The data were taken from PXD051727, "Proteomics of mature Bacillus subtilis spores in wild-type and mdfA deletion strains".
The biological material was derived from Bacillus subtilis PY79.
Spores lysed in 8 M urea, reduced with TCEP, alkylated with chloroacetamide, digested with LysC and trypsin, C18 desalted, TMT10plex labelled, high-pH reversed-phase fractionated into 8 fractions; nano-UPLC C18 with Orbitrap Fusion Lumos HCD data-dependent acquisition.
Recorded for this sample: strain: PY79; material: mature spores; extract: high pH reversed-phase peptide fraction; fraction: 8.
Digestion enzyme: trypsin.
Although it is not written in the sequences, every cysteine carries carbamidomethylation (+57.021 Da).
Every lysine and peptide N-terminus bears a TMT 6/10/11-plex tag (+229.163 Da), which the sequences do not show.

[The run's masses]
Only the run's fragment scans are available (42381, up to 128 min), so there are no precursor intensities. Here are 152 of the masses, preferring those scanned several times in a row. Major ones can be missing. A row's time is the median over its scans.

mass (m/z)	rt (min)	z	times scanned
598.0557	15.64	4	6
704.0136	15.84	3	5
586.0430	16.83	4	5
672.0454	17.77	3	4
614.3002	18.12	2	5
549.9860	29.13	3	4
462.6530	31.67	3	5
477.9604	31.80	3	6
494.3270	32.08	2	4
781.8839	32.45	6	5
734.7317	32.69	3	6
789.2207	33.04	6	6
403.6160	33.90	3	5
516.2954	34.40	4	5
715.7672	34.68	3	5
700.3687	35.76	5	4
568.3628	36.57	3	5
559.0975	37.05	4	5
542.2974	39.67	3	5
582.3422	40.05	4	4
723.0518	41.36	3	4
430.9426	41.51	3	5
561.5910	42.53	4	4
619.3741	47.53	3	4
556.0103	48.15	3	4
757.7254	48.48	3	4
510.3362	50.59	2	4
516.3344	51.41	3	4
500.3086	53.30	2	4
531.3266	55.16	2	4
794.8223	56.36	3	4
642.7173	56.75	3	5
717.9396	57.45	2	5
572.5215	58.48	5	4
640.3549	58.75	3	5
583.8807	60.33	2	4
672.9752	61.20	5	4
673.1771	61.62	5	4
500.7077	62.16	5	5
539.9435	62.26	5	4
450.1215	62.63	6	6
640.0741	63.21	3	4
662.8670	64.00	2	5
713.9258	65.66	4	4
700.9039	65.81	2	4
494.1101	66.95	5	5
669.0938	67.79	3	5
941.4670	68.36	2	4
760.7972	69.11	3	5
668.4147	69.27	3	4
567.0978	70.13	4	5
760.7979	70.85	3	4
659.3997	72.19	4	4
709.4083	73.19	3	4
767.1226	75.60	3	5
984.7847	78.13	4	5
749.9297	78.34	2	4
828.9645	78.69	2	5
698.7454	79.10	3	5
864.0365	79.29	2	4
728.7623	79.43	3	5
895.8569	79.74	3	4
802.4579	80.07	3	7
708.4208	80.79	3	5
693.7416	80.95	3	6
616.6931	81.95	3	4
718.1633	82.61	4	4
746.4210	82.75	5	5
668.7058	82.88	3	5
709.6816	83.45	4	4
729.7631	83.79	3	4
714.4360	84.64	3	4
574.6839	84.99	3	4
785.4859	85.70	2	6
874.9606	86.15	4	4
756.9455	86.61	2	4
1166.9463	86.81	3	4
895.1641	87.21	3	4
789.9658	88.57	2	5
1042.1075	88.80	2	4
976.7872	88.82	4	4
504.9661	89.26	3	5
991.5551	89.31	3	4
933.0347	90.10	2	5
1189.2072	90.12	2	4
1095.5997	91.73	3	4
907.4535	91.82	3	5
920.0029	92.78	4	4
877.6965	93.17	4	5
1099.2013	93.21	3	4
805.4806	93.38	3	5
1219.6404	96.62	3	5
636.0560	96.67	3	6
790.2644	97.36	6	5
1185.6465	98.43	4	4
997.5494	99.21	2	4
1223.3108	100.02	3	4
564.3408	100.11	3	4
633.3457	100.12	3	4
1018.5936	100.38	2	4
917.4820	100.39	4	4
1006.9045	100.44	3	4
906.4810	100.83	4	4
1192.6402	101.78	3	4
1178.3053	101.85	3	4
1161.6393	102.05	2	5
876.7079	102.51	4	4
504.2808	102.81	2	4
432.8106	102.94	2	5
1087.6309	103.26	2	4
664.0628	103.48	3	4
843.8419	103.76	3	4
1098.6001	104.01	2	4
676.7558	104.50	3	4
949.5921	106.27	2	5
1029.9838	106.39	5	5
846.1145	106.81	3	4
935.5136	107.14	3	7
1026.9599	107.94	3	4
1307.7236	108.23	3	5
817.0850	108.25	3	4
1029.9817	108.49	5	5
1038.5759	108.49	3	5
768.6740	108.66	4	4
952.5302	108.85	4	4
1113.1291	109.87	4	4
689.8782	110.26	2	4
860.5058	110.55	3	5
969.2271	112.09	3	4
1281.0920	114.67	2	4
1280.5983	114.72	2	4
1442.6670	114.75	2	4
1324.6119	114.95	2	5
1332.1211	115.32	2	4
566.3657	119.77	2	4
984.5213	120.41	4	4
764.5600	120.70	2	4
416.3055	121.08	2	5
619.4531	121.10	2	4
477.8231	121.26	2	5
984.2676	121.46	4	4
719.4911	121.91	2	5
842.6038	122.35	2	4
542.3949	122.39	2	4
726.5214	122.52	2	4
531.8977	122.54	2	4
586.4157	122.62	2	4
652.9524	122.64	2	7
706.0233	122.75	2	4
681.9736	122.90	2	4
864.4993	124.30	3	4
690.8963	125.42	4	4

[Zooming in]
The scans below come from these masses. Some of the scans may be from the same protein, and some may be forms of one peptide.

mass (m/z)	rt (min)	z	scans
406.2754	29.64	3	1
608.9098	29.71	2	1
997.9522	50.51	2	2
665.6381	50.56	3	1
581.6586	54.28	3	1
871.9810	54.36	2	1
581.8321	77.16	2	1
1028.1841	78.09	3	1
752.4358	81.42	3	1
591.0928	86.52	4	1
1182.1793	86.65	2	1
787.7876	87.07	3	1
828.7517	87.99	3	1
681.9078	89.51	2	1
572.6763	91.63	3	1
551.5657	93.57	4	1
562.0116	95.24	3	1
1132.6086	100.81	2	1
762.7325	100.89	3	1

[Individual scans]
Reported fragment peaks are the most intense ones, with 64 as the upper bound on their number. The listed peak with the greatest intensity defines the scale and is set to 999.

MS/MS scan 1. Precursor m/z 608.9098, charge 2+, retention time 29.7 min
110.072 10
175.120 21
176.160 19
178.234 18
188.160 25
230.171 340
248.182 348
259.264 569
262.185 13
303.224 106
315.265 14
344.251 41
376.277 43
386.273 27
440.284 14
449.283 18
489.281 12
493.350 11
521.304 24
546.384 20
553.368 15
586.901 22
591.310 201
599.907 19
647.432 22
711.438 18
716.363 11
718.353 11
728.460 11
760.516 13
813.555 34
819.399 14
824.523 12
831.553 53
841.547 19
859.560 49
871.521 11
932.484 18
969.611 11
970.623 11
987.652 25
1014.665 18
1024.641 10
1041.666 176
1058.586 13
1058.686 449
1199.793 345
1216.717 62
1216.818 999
Annotated peaks: 230.171 = whole tag | 376.277 = y1 | 386.273 = b1 | 440.284 = b2-NH3 | 546.384 = y3 | 553.368 = b3-NH3 | 599.907 = precursor-H2O++ | 647.432 = y4 | 711.438 = b5-NH3 | 728.460 = b5 | 760.516 = y5 | 813.555 = a6 | 824.523 = b6-NH3 | 831.553 = y6 | 841.547 = b6 | 1216.818 = precursor
Best match: RAITGIK
Match confidence: 90%

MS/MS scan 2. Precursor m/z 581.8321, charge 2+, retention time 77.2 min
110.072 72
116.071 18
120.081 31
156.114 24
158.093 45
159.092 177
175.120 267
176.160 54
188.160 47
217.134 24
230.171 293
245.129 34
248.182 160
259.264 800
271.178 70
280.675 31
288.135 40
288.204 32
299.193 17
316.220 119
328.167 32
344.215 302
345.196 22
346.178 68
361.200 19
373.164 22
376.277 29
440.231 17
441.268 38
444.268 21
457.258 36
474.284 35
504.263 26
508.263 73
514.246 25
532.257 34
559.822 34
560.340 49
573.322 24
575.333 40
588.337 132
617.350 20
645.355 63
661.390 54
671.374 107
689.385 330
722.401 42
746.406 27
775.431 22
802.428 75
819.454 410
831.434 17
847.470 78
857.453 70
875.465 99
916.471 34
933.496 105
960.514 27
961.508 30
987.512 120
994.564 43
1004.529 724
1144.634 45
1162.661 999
Annotated peaks: 120.081 = immonium F | 158.093 = y1-NH3 | 159.092 = immonium W | 175.120 = y1 | 230.171 = whole tag | 271.178 = y2-NH3 | 288.204 = y2 | 316.220 = a1 | 328.167 = int. PFT-H2O | 344.215 = b1 | 346.178 = int. PFT | 441.268 = b2 | 457.258 = y3-NH3 | 474.284 = y3 | 532.257 = int. PFTW | 560.340 = a3 | 573.322 = precursor-NH3++ | 575.333 = y4 | 588.337 = b3 | 661.390 = a4 | 671.374 = b4-H2O | 689.385 = b4 | 722.401 = y5 | 802.428 = y6-NH3 | 819.454 = y6 | 847.470 = a5 | 857.453 = b5-H2O | 875.465 = b5 | 1162.661 = precursor
Best match: NPFTWLR
Match confidence: 99%

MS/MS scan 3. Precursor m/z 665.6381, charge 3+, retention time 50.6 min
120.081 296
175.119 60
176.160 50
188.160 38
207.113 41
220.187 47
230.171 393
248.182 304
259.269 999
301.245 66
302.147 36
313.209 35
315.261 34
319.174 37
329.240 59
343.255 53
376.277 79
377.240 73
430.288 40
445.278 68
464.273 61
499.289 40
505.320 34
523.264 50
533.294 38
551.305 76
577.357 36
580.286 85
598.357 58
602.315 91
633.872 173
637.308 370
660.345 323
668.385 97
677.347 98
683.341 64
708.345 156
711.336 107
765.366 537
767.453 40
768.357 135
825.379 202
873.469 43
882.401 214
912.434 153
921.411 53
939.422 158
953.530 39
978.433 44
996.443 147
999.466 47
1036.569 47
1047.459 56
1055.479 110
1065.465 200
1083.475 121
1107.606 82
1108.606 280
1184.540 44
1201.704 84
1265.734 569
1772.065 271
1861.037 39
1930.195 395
Annotated peaks: 120.081 = immonium F | 175.119 = y1 | 230.171 = whole tag | 302.147 = y3-NH3 | 319.174 = y3 | 377.240 = b1 | 464.273 = b2 | 523.264 = y5 | 533.294 = b3-H2O | 551.305 = b3 | 580.286 = y6 | 637.308 = y7 | 683.341 = a4 | 708.345 = y8 | 711.336 = b4 | 765.366 = y9 | 768.357 = b5 | 825.379 = b6 | 882.401 = b7 | 912.434 = y10 | 921.411 = b8-H2O | 939.422 = b8 | 978.433 = b9-H2O | 996.443 = b9 | 999.466 = y11 | 1055.479 = a10 | 1065.465 = b10-H2O | 1083.475 = b10
Best match: FSSCGGGGGSFGAGGGFGSR
Match confidence: 99%

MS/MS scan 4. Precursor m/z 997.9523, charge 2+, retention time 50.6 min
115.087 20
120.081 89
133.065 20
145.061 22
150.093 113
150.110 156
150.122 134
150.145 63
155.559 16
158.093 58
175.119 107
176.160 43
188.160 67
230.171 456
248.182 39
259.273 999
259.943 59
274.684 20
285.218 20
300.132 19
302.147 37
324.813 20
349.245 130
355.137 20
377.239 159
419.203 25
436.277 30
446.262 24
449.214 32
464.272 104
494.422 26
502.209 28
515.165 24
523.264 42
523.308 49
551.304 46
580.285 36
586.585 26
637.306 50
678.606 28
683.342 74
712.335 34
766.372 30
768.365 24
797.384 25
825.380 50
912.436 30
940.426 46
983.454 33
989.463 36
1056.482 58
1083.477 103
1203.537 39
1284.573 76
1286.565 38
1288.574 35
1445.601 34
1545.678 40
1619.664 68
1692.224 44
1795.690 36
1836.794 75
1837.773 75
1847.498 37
The same neutral mass as scan 3, in a different charge state and at about the same time. Shared peaks include scan 3's b3, b6, b10, y1, y5, y6, y7 and y10.
Annotated peaks: 120.081 = immonium F | 158.093 = y1-NH3 | 175.119 = y1 | 230.171 = whole tag | 302.147 = y3-NH3 | 349.245 = a1 | 377.239 = b1 | 436.277 = a2 | 446.262 = b2-H2O | 449.214 = y4-NH3 | 464.272 = b2 | 523.264 = y5 | 523.308 = a3 | 551.304 = b3 | 580.285 = y6 | 637.306 = y7 | 797.384 = a6 | 825.380 = b6 | 912.436 = y10 | 1056.482 = y12 | 1083.477 = b10 | 1284.573 = y16
Best match: FSSCGGGGGSFGAGGGFGSR
Match confidence: 99%

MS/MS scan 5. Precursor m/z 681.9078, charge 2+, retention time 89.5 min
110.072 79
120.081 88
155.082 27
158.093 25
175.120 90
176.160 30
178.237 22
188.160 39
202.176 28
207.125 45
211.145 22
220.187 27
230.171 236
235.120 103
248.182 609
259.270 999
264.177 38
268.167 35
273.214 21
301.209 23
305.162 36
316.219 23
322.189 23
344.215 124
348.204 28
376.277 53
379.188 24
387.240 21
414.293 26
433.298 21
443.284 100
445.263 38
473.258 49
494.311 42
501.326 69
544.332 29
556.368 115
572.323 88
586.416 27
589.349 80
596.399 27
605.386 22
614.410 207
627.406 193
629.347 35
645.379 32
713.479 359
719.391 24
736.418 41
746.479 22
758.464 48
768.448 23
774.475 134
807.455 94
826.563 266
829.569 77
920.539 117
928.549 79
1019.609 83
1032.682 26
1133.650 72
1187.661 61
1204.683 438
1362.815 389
Annotated peaks: 120.081 = immonium F | 158.093 = y1-NH3 | 175.120 = y1 | 230.171 = whole tag | 268.167 = int. PGI | 305.162 = y2-NH3 | 316.219 = a1 | 322.189 = y2 | 344.215 = b1 | 443.284 = b2 | 556.368 = b3 | 572.323 = y5-NH3 | 589.349 = y5 | 627.406 = b4 | 719.391 = y6-NH3 | 736.418 = y6 | 746.479 = a5 | 774.475 = b5 | 807.455 = y7 | 920.539 = y8 | 928.549 = b7 | 1019.609 = y9 | 1362.815 = precursor
Best match: NVLAFPGIFR
Match confidence: 99%

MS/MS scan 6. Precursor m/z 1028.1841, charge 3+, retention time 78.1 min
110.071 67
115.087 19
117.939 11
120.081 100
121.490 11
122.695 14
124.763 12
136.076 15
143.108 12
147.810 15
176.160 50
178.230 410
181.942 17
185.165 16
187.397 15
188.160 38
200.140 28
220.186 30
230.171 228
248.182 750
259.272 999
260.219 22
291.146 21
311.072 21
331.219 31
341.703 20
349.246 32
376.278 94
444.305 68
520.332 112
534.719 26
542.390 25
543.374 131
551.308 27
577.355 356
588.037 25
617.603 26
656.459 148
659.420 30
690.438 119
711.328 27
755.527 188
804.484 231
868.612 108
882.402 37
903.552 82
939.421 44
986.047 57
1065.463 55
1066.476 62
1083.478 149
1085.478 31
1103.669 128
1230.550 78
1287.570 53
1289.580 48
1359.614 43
Annotated peaks: 120.081 = immonium F | 230.171 = whole tag | 349.246 = a1 | 376.278 = y1 | 520.332 = y3 | 551.308 = b3 | 577.355 = y4 | 690.438 = y5 | 804.484 = y6 | 882.402 = b7 | 903.552 = y7 | 939.421 = b8 | 1065.463 = b10-H2O | 1083.478 = b10 | 1103.669 = y9 | 1230.550 = b11 | 1287.570 = b12
Best match: FSSCGGGGGSFGAGGGFGSRSLVNLGGSK as its M+3 isotope
Match confidence: 99%

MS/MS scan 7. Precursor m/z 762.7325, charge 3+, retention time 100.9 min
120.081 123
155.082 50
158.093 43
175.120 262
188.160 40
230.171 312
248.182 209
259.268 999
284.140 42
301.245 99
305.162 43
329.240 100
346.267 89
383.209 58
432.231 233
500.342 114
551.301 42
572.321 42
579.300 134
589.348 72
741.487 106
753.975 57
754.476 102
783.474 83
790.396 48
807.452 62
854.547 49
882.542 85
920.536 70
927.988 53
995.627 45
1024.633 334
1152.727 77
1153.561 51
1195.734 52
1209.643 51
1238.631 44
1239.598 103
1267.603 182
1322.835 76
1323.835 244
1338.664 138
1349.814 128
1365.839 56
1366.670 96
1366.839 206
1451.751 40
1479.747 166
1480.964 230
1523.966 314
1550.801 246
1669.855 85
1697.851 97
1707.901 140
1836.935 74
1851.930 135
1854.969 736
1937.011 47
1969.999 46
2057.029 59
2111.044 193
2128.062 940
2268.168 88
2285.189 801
Annotated peaks: -
Best match: not identified

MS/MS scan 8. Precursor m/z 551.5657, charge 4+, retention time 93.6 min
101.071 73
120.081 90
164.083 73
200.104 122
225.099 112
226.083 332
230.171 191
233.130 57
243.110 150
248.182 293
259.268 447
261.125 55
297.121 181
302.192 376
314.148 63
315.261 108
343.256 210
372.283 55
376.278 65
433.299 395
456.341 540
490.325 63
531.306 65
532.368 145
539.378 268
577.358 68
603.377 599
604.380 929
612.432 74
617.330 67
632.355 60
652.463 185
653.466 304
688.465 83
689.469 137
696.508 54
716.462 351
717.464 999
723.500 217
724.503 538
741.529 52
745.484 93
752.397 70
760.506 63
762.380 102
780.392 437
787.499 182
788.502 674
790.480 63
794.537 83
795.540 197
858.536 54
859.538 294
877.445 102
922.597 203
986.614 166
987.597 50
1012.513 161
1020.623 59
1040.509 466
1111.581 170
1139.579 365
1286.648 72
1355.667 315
Annotated peaks: 120.081 = immonium F | 230.171 = whole tag | 376.278 = y1 | 433.299 = y2 | 532.368 = y3 | 617.330 = b3 | 752.397 = a4 | 762.380 = b4-H2O | 780.392 = b4 | 877.445 = b5 | 1012.513 = a6 | 1040.509 = b6 | 1111.581 = a7 | 1139.579 = b7 | 1286.648 = b8 | 1355.667 = b9-H2O
Best match: YHSYPYVFSLLAVGK as its M+1 isotope
Match confidence: 99%

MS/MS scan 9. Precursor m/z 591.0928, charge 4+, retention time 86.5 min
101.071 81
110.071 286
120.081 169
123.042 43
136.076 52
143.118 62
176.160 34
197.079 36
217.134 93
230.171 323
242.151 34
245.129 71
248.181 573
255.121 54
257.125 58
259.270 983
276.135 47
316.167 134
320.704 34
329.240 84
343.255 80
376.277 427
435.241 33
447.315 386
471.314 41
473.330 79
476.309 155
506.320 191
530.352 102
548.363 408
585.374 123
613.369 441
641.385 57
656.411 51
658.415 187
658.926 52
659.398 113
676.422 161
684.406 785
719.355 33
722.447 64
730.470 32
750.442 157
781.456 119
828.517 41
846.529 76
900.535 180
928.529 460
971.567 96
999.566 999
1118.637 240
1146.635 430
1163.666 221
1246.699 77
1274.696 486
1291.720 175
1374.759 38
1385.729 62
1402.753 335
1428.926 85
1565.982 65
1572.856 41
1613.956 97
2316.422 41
Annotated peaks: 101.071 = immonium Q | 110.071 = immonium H | 120.081 = immonium F | 217.134 = int. PF-CO | 230.171 = whole tag | 242.151 = int. QL | 245.129 = int. PF | 257.125 = int. QQ | 276.135 = int. FQ | 316.167 = int. APF | 329.240 = b1 | 376.277 = y1 | 447.315 = y2 | 476.309 = b2 | 530.352 = y3-H2O | 548.363 = y3 | 585.374 = a3 | 613.369 = b3 | 656.411 = a4 | 658.415 = y4-H2O | 659.398 = y4-NH3 | 676.422 = y4 | 684.406 = b4 | 719.355 = int. PFAFQQ | 781.456 = b5 | 828.517 = y6-H2O | 846.529 = y6 | 900.535 = a6 | 928.529 = b6 | 971.567 = a7 | 999.566 = b7 | 1118.637 = a8 | 1146.635 = b8 | 1246.699 = a9 | 1274.696 = b9 | 1374.759 = a10 | 1385.729 = b10-NH3 | 1402.753 = b10 | 1572.856 = b12
Best match: VFHAPFAFQQLGLQTAK
Match confidence: 99%

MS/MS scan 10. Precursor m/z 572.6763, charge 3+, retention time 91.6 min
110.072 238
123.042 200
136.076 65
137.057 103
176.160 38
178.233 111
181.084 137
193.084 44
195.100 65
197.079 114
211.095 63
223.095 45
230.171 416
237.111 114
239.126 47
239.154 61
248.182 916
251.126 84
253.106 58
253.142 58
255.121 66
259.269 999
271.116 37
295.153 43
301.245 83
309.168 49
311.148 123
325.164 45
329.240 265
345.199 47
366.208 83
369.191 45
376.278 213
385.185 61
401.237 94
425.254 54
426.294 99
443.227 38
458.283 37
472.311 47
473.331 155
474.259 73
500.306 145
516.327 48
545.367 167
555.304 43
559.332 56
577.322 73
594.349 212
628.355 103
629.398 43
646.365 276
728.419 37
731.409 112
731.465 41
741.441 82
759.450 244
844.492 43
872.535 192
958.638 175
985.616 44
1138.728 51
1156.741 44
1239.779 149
Annotated peaks: 110.072 = immonium H | 230.171 = whole tag | 345.199 = b1 | 366.208 = y3++ | 376.278 = y1 | 458.283 = b2 | 559.332 = b3 | 577.322 = y2-NH3 | 594.349 = y2 | 628.355 = b4-H2O | 646.365 = b4 | 731.409 = y3 | 741.441 = b5-H2O | 759.450 = b5 | 844.492 = y4 | 872.535 = b6 | 985.616 = b7
Best match: DLTSILLHW[Dioxidation]K
Match confidence: 90%

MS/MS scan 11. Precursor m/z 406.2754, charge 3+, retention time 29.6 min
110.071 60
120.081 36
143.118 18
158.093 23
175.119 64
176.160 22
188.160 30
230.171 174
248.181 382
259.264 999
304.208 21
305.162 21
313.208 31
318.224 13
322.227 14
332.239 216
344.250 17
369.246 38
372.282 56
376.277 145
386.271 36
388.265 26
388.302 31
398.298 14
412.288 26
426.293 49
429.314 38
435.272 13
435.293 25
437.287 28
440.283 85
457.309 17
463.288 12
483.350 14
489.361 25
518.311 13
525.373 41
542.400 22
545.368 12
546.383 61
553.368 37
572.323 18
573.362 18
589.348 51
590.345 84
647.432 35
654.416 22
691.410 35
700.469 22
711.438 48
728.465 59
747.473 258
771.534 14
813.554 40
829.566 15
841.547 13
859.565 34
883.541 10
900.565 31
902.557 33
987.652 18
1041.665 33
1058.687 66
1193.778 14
Same neutral mass as scan 1, at another charge and at about the same time. Shared peaks include scan 1's b1, b5, b6, y1, y3 and y4.
Annotated peaks: 230.171 = whole tag | 376.277 = y1 | 386.271 = b1 | 429.314 = a2 | 440.283 = b2-NH3 | 457.309 = b2 | 489.361 = y2 | 542.400 = a3 | 546.383 = y3 | 553.368 = b3-NH3 | 647.432 = y4 | 654.416 = b4-NH3 | 700.469 = a5 | 711.438 = b5-NH3 | 728.465 = b5 | 813.554 = a6 | 841.547 = b6
Best match: RAITGIK
Match confidence: 99%

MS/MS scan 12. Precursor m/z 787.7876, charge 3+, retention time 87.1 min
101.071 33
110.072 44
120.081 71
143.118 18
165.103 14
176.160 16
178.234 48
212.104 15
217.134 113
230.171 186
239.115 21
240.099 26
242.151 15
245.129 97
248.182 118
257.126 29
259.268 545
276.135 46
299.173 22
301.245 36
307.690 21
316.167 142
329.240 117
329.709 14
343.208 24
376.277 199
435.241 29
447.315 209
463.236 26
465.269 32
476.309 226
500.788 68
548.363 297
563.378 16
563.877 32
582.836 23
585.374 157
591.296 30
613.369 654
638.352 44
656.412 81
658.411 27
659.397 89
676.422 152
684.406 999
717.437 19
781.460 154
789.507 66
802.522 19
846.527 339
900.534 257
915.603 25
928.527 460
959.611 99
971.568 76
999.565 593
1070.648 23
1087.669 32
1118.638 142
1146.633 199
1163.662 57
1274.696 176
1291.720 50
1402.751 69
The same neutral mass as scan 9, in a different charge state. Shared peaks include that scan's b8, b9, b10, y1, y2, y3, y4 and y6.
Annotated peaks: 101.071 = immonium Q | 110.072 = immonium H | 120.081 = immonium F | 217.134 = int. PF-CO | 230.171 = whole tag | 242.151 = int. QL | 245.129 = int. PF | 257.126 = int. QQ | 276.135 = int. FQ | 299.173 = int. QLG | 301.245 = a1 | 316.167 = int. APF | 329.240 = b1 | 329.709 = y4-H2O++ | 376.277 = y1 | 447.315 = y2 | 463.236 = int. PFAF | 476.309 = b2 | 548.363 = y3 | 585.374 = a3 | 591.296 = int. PFAFQ | 613.369 = b3 | 656.412 = a4 | 658.411 = y4-H2O | 659.397 = y4-NH3 | 676.422 = y4 | 684.406 = b4 | 781.460 = b5 | 789.507 = y5 | 846.527 = y6 | 900.534 = a6 | 928.527 = b6 | 959.611 = y7 | 971.568 = a7 | 999.565 = b7 | 1070.648 = y8-NH3 | 1087.669 = y8 | 1118.638 = a8 | 1146.633 = b8 | 1274.696 = b9 | 1402.751 = b10
Best match: VFHAPFAFQQLGLQTAK
Match confidence: 99%

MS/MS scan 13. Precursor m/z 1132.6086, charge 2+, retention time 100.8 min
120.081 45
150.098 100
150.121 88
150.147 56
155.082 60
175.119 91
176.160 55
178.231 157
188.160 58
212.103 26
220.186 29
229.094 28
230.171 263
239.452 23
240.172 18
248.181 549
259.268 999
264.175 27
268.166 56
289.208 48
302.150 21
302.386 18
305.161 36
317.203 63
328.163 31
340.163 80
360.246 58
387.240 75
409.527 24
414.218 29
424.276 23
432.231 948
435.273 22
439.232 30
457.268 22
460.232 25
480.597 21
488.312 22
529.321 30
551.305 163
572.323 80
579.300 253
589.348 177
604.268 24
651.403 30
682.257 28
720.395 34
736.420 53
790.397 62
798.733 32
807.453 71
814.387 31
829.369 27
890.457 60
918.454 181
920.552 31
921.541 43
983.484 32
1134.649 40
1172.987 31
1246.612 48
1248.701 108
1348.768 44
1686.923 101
Compared with scan 5, this peptide measures about 901.40 Da heavier. The peaks in common include that scan's y1, y5, y6 and y7.
Annotated peaks: 120.081 = immonium F | 175.119 = y1 | 230.171 = whole tag | 268.166 = int. PGI | 289.208 = a1 | 302.150 = int. FPG | 305.161 = y2-NH3 | 317.203 = b1 | 328.163 = int. VNN | 340.163 = int. PNQ | 414.218 = b2-H2O | 432.231 = b2 | 435.273 = y3 | 439.232 = int. PNQV | 551.305 = a3 | 572.323 = y5-NH3 | 579.300 = b3 | 589.348 = y5 | 736.420 = y6 | 790.397 = b5 | 807.453 = y7 | 890.457 = a6 | 918.454 = b6
Best match: SDFPNQVNNVLAFPGIFR
Match confidence: 99%

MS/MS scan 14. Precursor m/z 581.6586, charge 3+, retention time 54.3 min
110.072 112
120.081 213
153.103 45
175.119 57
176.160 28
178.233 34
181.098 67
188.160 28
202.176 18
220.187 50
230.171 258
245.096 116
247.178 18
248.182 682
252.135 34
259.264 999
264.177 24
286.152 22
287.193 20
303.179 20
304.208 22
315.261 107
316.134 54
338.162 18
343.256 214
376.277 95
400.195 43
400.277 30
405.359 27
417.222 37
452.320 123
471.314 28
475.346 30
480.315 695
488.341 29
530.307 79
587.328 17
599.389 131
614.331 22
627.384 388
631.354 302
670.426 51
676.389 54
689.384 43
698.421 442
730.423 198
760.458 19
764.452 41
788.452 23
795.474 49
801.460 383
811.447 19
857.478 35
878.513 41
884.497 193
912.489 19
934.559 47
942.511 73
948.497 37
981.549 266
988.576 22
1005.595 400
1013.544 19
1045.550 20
Annotated peaks: 110.072 = immonium H | 120.081 = immonium F | 175.119 = y1 | 230.171 = whole tag | 245.096 = int. PM[Oxidation] | 286.152 = y2-NH3 | 303.179 = y2 | 315.261 = a1 | 316.134 = int. APM[Oxidation] | 343.256 = b1 | 400.195 = y3-NH3 | 417.222 = y3 | 452.320 = a2 | 480.315 = b2 | 530.307 = y4 | 599.389 = a3 | 614.331 = y5-NH3 | 627.384 = b3 | 631.354 = y5 | 670.426 = a4 | 698.421 = b4 | 730.423 = y6 | 795.474 = b5 | 801.460 = y7 | 878.513 = b6-CH4SO | 884.497 = y8-CH4SO | 942.511 = b6 | 948.497 = y8 | 981.549 = y9-CH4SO | 1013.544 = b7 | 1045.550 = y9
Best match: IHFAPM[Oxidation]AVTLNQR
Match confidence: 99%

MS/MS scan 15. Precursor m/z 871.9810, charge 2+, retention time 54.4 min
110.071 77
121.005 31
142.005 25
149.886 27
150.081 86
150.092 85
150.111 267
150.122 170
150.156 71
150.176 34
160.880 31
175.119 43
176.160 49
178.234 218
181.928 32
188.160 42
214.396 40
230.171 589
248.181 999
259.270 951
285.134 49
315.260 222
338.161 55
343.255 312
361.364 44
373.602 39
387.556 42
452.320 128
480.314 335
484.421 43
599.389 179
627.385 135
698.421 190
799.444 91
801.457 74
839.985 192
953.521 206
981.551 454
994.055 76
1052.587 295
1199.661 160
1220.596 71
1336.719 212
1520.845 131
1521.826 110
The same neutral mass as scan 14, in a different charge state and at about the same time. Recurring here: scan 14's b1, b2, b3, b4, y1 and y7.
Annotated peaks: 110.071 = immonium H | 175.119 = y1 | 230.171 = whole tag | 315.260 = a1 | 343.255 = b1 | 452.320 = a2 | 480.314 = b2 | 599.389 = a3 | 627.385 = b3 | 698.421 = b4 | 801.457 = y7 | 839.985 = precursor-CH4SO++ | 981.551 = y9-CH4SO | 1052.587 = y10-CH4SO | 1199.661 = y11-CH4SO | 1336.719 = y12-CH4SO
Best match: IHFAPM[Oxidation]AVTLNQR
Match confidence: 99%

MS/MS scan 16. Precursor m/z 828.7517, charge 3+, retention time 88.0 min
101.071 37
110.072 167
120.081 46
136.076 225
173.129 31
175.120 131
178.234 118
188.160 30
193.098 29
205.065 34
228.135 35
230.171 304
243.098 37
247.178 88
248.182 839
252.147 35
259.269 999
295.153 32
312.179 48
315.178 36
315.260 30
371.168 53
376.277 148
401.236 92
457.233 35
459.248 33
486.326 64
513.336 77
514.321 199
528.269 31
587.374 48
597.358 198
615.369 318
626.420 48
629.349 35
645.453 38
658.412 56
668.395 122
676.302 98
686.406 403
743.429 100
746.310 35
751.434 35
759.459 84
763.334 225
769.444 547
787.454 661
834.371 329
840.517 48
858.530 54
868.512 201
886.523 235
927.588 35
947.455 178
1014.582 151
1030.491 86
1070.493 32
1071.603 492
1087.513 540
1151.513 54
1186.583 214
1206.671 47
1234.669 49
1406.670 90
Annotated peaks: 101.071 = immonium Q | 110.072 = immonium H | 120.081 = immonium F | 136.076 = immonium Y | 175.120 = y1 | 205.065 = int. GM[Oxidation] | 228.135 = int. NL | 230.171 = whole tag | 295.153 = y2-NH3 | 312.179 = y2 | 401.236 = b2 | 459.248 = y3 | 486.326 = a3 | 514.321 = b3 | 587.374 = a4 | 597.358 = b4-H2O | 615.369 = b4 | 658.412 = a5 | 668.395 = b5-H2O | 676.302 = y5 | 686.406 = b5 | 746.310 = y6-NH3 | 759.459 = a6 | 763.334 = y6 | 769.444 = b6-H2O | 787.454 = b6 | 834.371 = y7 | 858.530 = a7 | 868.512 = b7-H2O | 886.523 = b7 | 947.455 = y8 | 1014.582 = b8 | 1030.491 = y9-CH4SO | 1071.603 = b9 | 1087.513 = y10-CH4SO | 1151.513 = y10 | 1186.583 = y11-CH4SO | 1206.671 = a10 | 1234.669 = b10 | 1406.670 = y13-CH4SO
Best match: GNLTATVQGYVGM[Oxidation]LASGCFHR
Match confidence: 60%
Other contenders: GNITATVQGYVGM[Oxidation]LASGCFHR, 40%

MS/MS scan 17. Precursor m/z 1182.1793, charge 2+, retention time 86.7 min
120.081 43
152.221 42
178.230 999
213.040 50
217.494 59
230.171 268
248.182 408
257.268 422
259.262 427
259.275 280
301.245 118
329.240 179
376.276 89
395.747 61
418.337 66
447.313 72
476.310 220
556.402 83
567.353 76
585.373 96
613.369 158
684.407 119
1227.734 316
Annotated peaks: 120.081 = immonium F | 230.171 = whole tag | 301.245 = a1 | 329.240 = b1 | 376.276 = y1 | 447.313 = y2 | 476.310 = b2 | 585.373 = a3 | 613.369 = b3 | 684.407 = b4
Best match: VFHAPFAFQQLGLQTAK as its M+2 isotope
Match confidence: 85%

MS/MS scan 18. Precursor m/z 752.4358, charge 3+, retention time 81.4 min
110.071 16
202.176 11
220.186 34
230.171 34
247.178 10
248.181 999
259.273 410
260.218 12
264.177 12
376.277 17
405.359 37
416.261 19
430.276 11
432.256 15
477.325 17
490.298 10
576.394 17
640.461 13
Annotated peaks: 230.171 = whole tag | 376.277 = y1 | 477.325 = y2 | 576.394 = y3 | 640.461 = b4
Best match: ILLACSSGM[Oxidation]STSLLVTK
Match confidence: 90%

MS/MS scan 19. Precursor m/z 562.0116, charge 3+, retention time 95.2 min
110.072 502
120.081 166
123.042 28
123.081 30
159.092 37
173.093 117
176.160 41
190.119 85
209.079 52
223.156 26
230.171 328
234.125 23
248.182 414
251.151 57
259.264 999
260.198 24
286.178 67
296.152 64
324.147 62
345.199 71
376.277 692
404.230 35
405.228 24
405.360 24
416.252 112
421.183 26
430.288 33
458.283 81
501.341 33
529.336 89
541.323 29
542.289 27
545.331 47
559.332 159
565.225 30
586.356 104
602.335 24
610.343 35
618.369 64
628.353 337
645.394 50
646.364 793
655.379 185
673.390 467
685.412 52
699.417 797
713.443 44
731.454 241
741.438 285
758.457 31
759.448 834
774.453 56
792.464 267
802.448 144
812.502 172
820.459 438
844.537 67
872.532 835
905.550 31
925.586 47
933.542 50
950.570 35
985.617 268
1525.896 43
Relative to scan 10, this peptide measures about 31.99 Da lighter. Shared peaks include scan 10's b1, b2, b3, b4, b5, b6, b7 and y1. Shifted by that mass: that scan's y3 to 699.417, y4 to 812.502.
Annotated peaks: 110.072 = immonium H | 159.092 = immonium W | 223.156 = int. LH-CO | 230.171 = whole tag | 251.151 = int. LH | 296.152 = int. HW-CO | 324.147 = int. HW | 345.199 = b1 | 376.277 = y1 | 430.288 = a2 | 458.283 = b2 | 541.323 = b3-H2O | 545.331 = y2-NH3 | 559.332 = b3 | 618.369 = a4 | 628.353 = b4-H2O | 646.364 = b4 | 699.417 = y3 | 731.454 = a5 | 741.438 = b5-H2O | 759.448 = b5 | 812.502 = y4 | 844.537 = a6 | 872.532 = b6 | 925.586 = y5 | 985.617 = b7
Best match: DLTSILLHWK
Match confidence: 99%

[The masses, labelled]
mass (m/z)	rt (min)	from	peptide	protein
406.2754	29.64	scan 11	RAITGIK	sqhC
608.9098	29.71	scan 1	RAITGIK	sqhC
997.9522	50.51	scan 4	FSSCGGGGGSFGAGGGFGSR	KRT1 of Homo sapiens (or a close relative), a contaminant
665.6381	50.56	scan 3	FSSCGGGGGSFGAGGGFGSR	KRT1 of Homo sapiens (or a close relative), a contaminant
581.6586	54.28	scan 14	IHFAPM[Oxidation]AVTLNQR	sqhC
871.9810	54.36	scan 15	IHFAPM[Oxidation]AVTLNQR	sqhC
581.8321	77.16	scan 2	NPFTWLR	sqhC
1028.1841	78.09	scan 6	FSSCGGGGGSFGAGGGFGSRSLVNLGGSK as its M+3 isotope	KRT1 of Homo sapiens (or a close relative), a contaminant
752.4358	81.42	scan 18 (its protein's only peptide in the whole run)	ILLACSSGM[Oxidation]STSLLVTK	gmuB (rests on one peptide)
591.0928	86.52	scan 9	VFHAPFAFQQLGLQTAK	sqhC
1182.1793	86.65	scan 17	VFHAPFAFQQLGLQTAK as its M+2 isotope	sqhC
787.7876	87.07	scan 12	VFHAPFAFQQLGLQTAK	sqhC
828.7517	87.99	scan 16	GNLTATVQGYVGM[Oxidation]LASGCFHR (I or L uncertain)	sqhC
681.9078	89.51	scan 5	NVLAFPGIFR	ytsJ
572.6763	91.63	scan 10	DLTSILLHW[Dioxidation]K	sqhC
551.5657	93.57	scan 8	YHSYPYVFSLLAVGK as its M+1 isotope	sqhC
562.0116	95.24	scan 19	DLTSILLHWK	sqhC
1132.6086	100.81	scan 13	SDFPNQVNNVLAFPGIFR	ytsJ
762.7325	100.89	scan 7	unknown	-

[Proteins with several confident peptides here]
- Scans 1, 2, 8, 9, 10, 11, 12, 14, 15, 16, 17 and 19: 7 peptides of Sporulenol synthase (sqhC, Q796C3). These scans cover residues 86-106, 172-184, 205-211, 219-228, 230-246, 287-293 and 605-619 of its 632 residues.
- Scans 3, 4 and 6: 2 peptides of Keratin, type II cytoskeletal 1 (KRT1, P04264, Homo sapiens), a common contaminant. These scans cover residues 46-74 of its 644 residues.
- Scans 5 and 13: 2 peptides of Bifunctional malic/malolactic enzyme (ytsJ, O34962). These scans cover residues 309-326 of its 410 residues.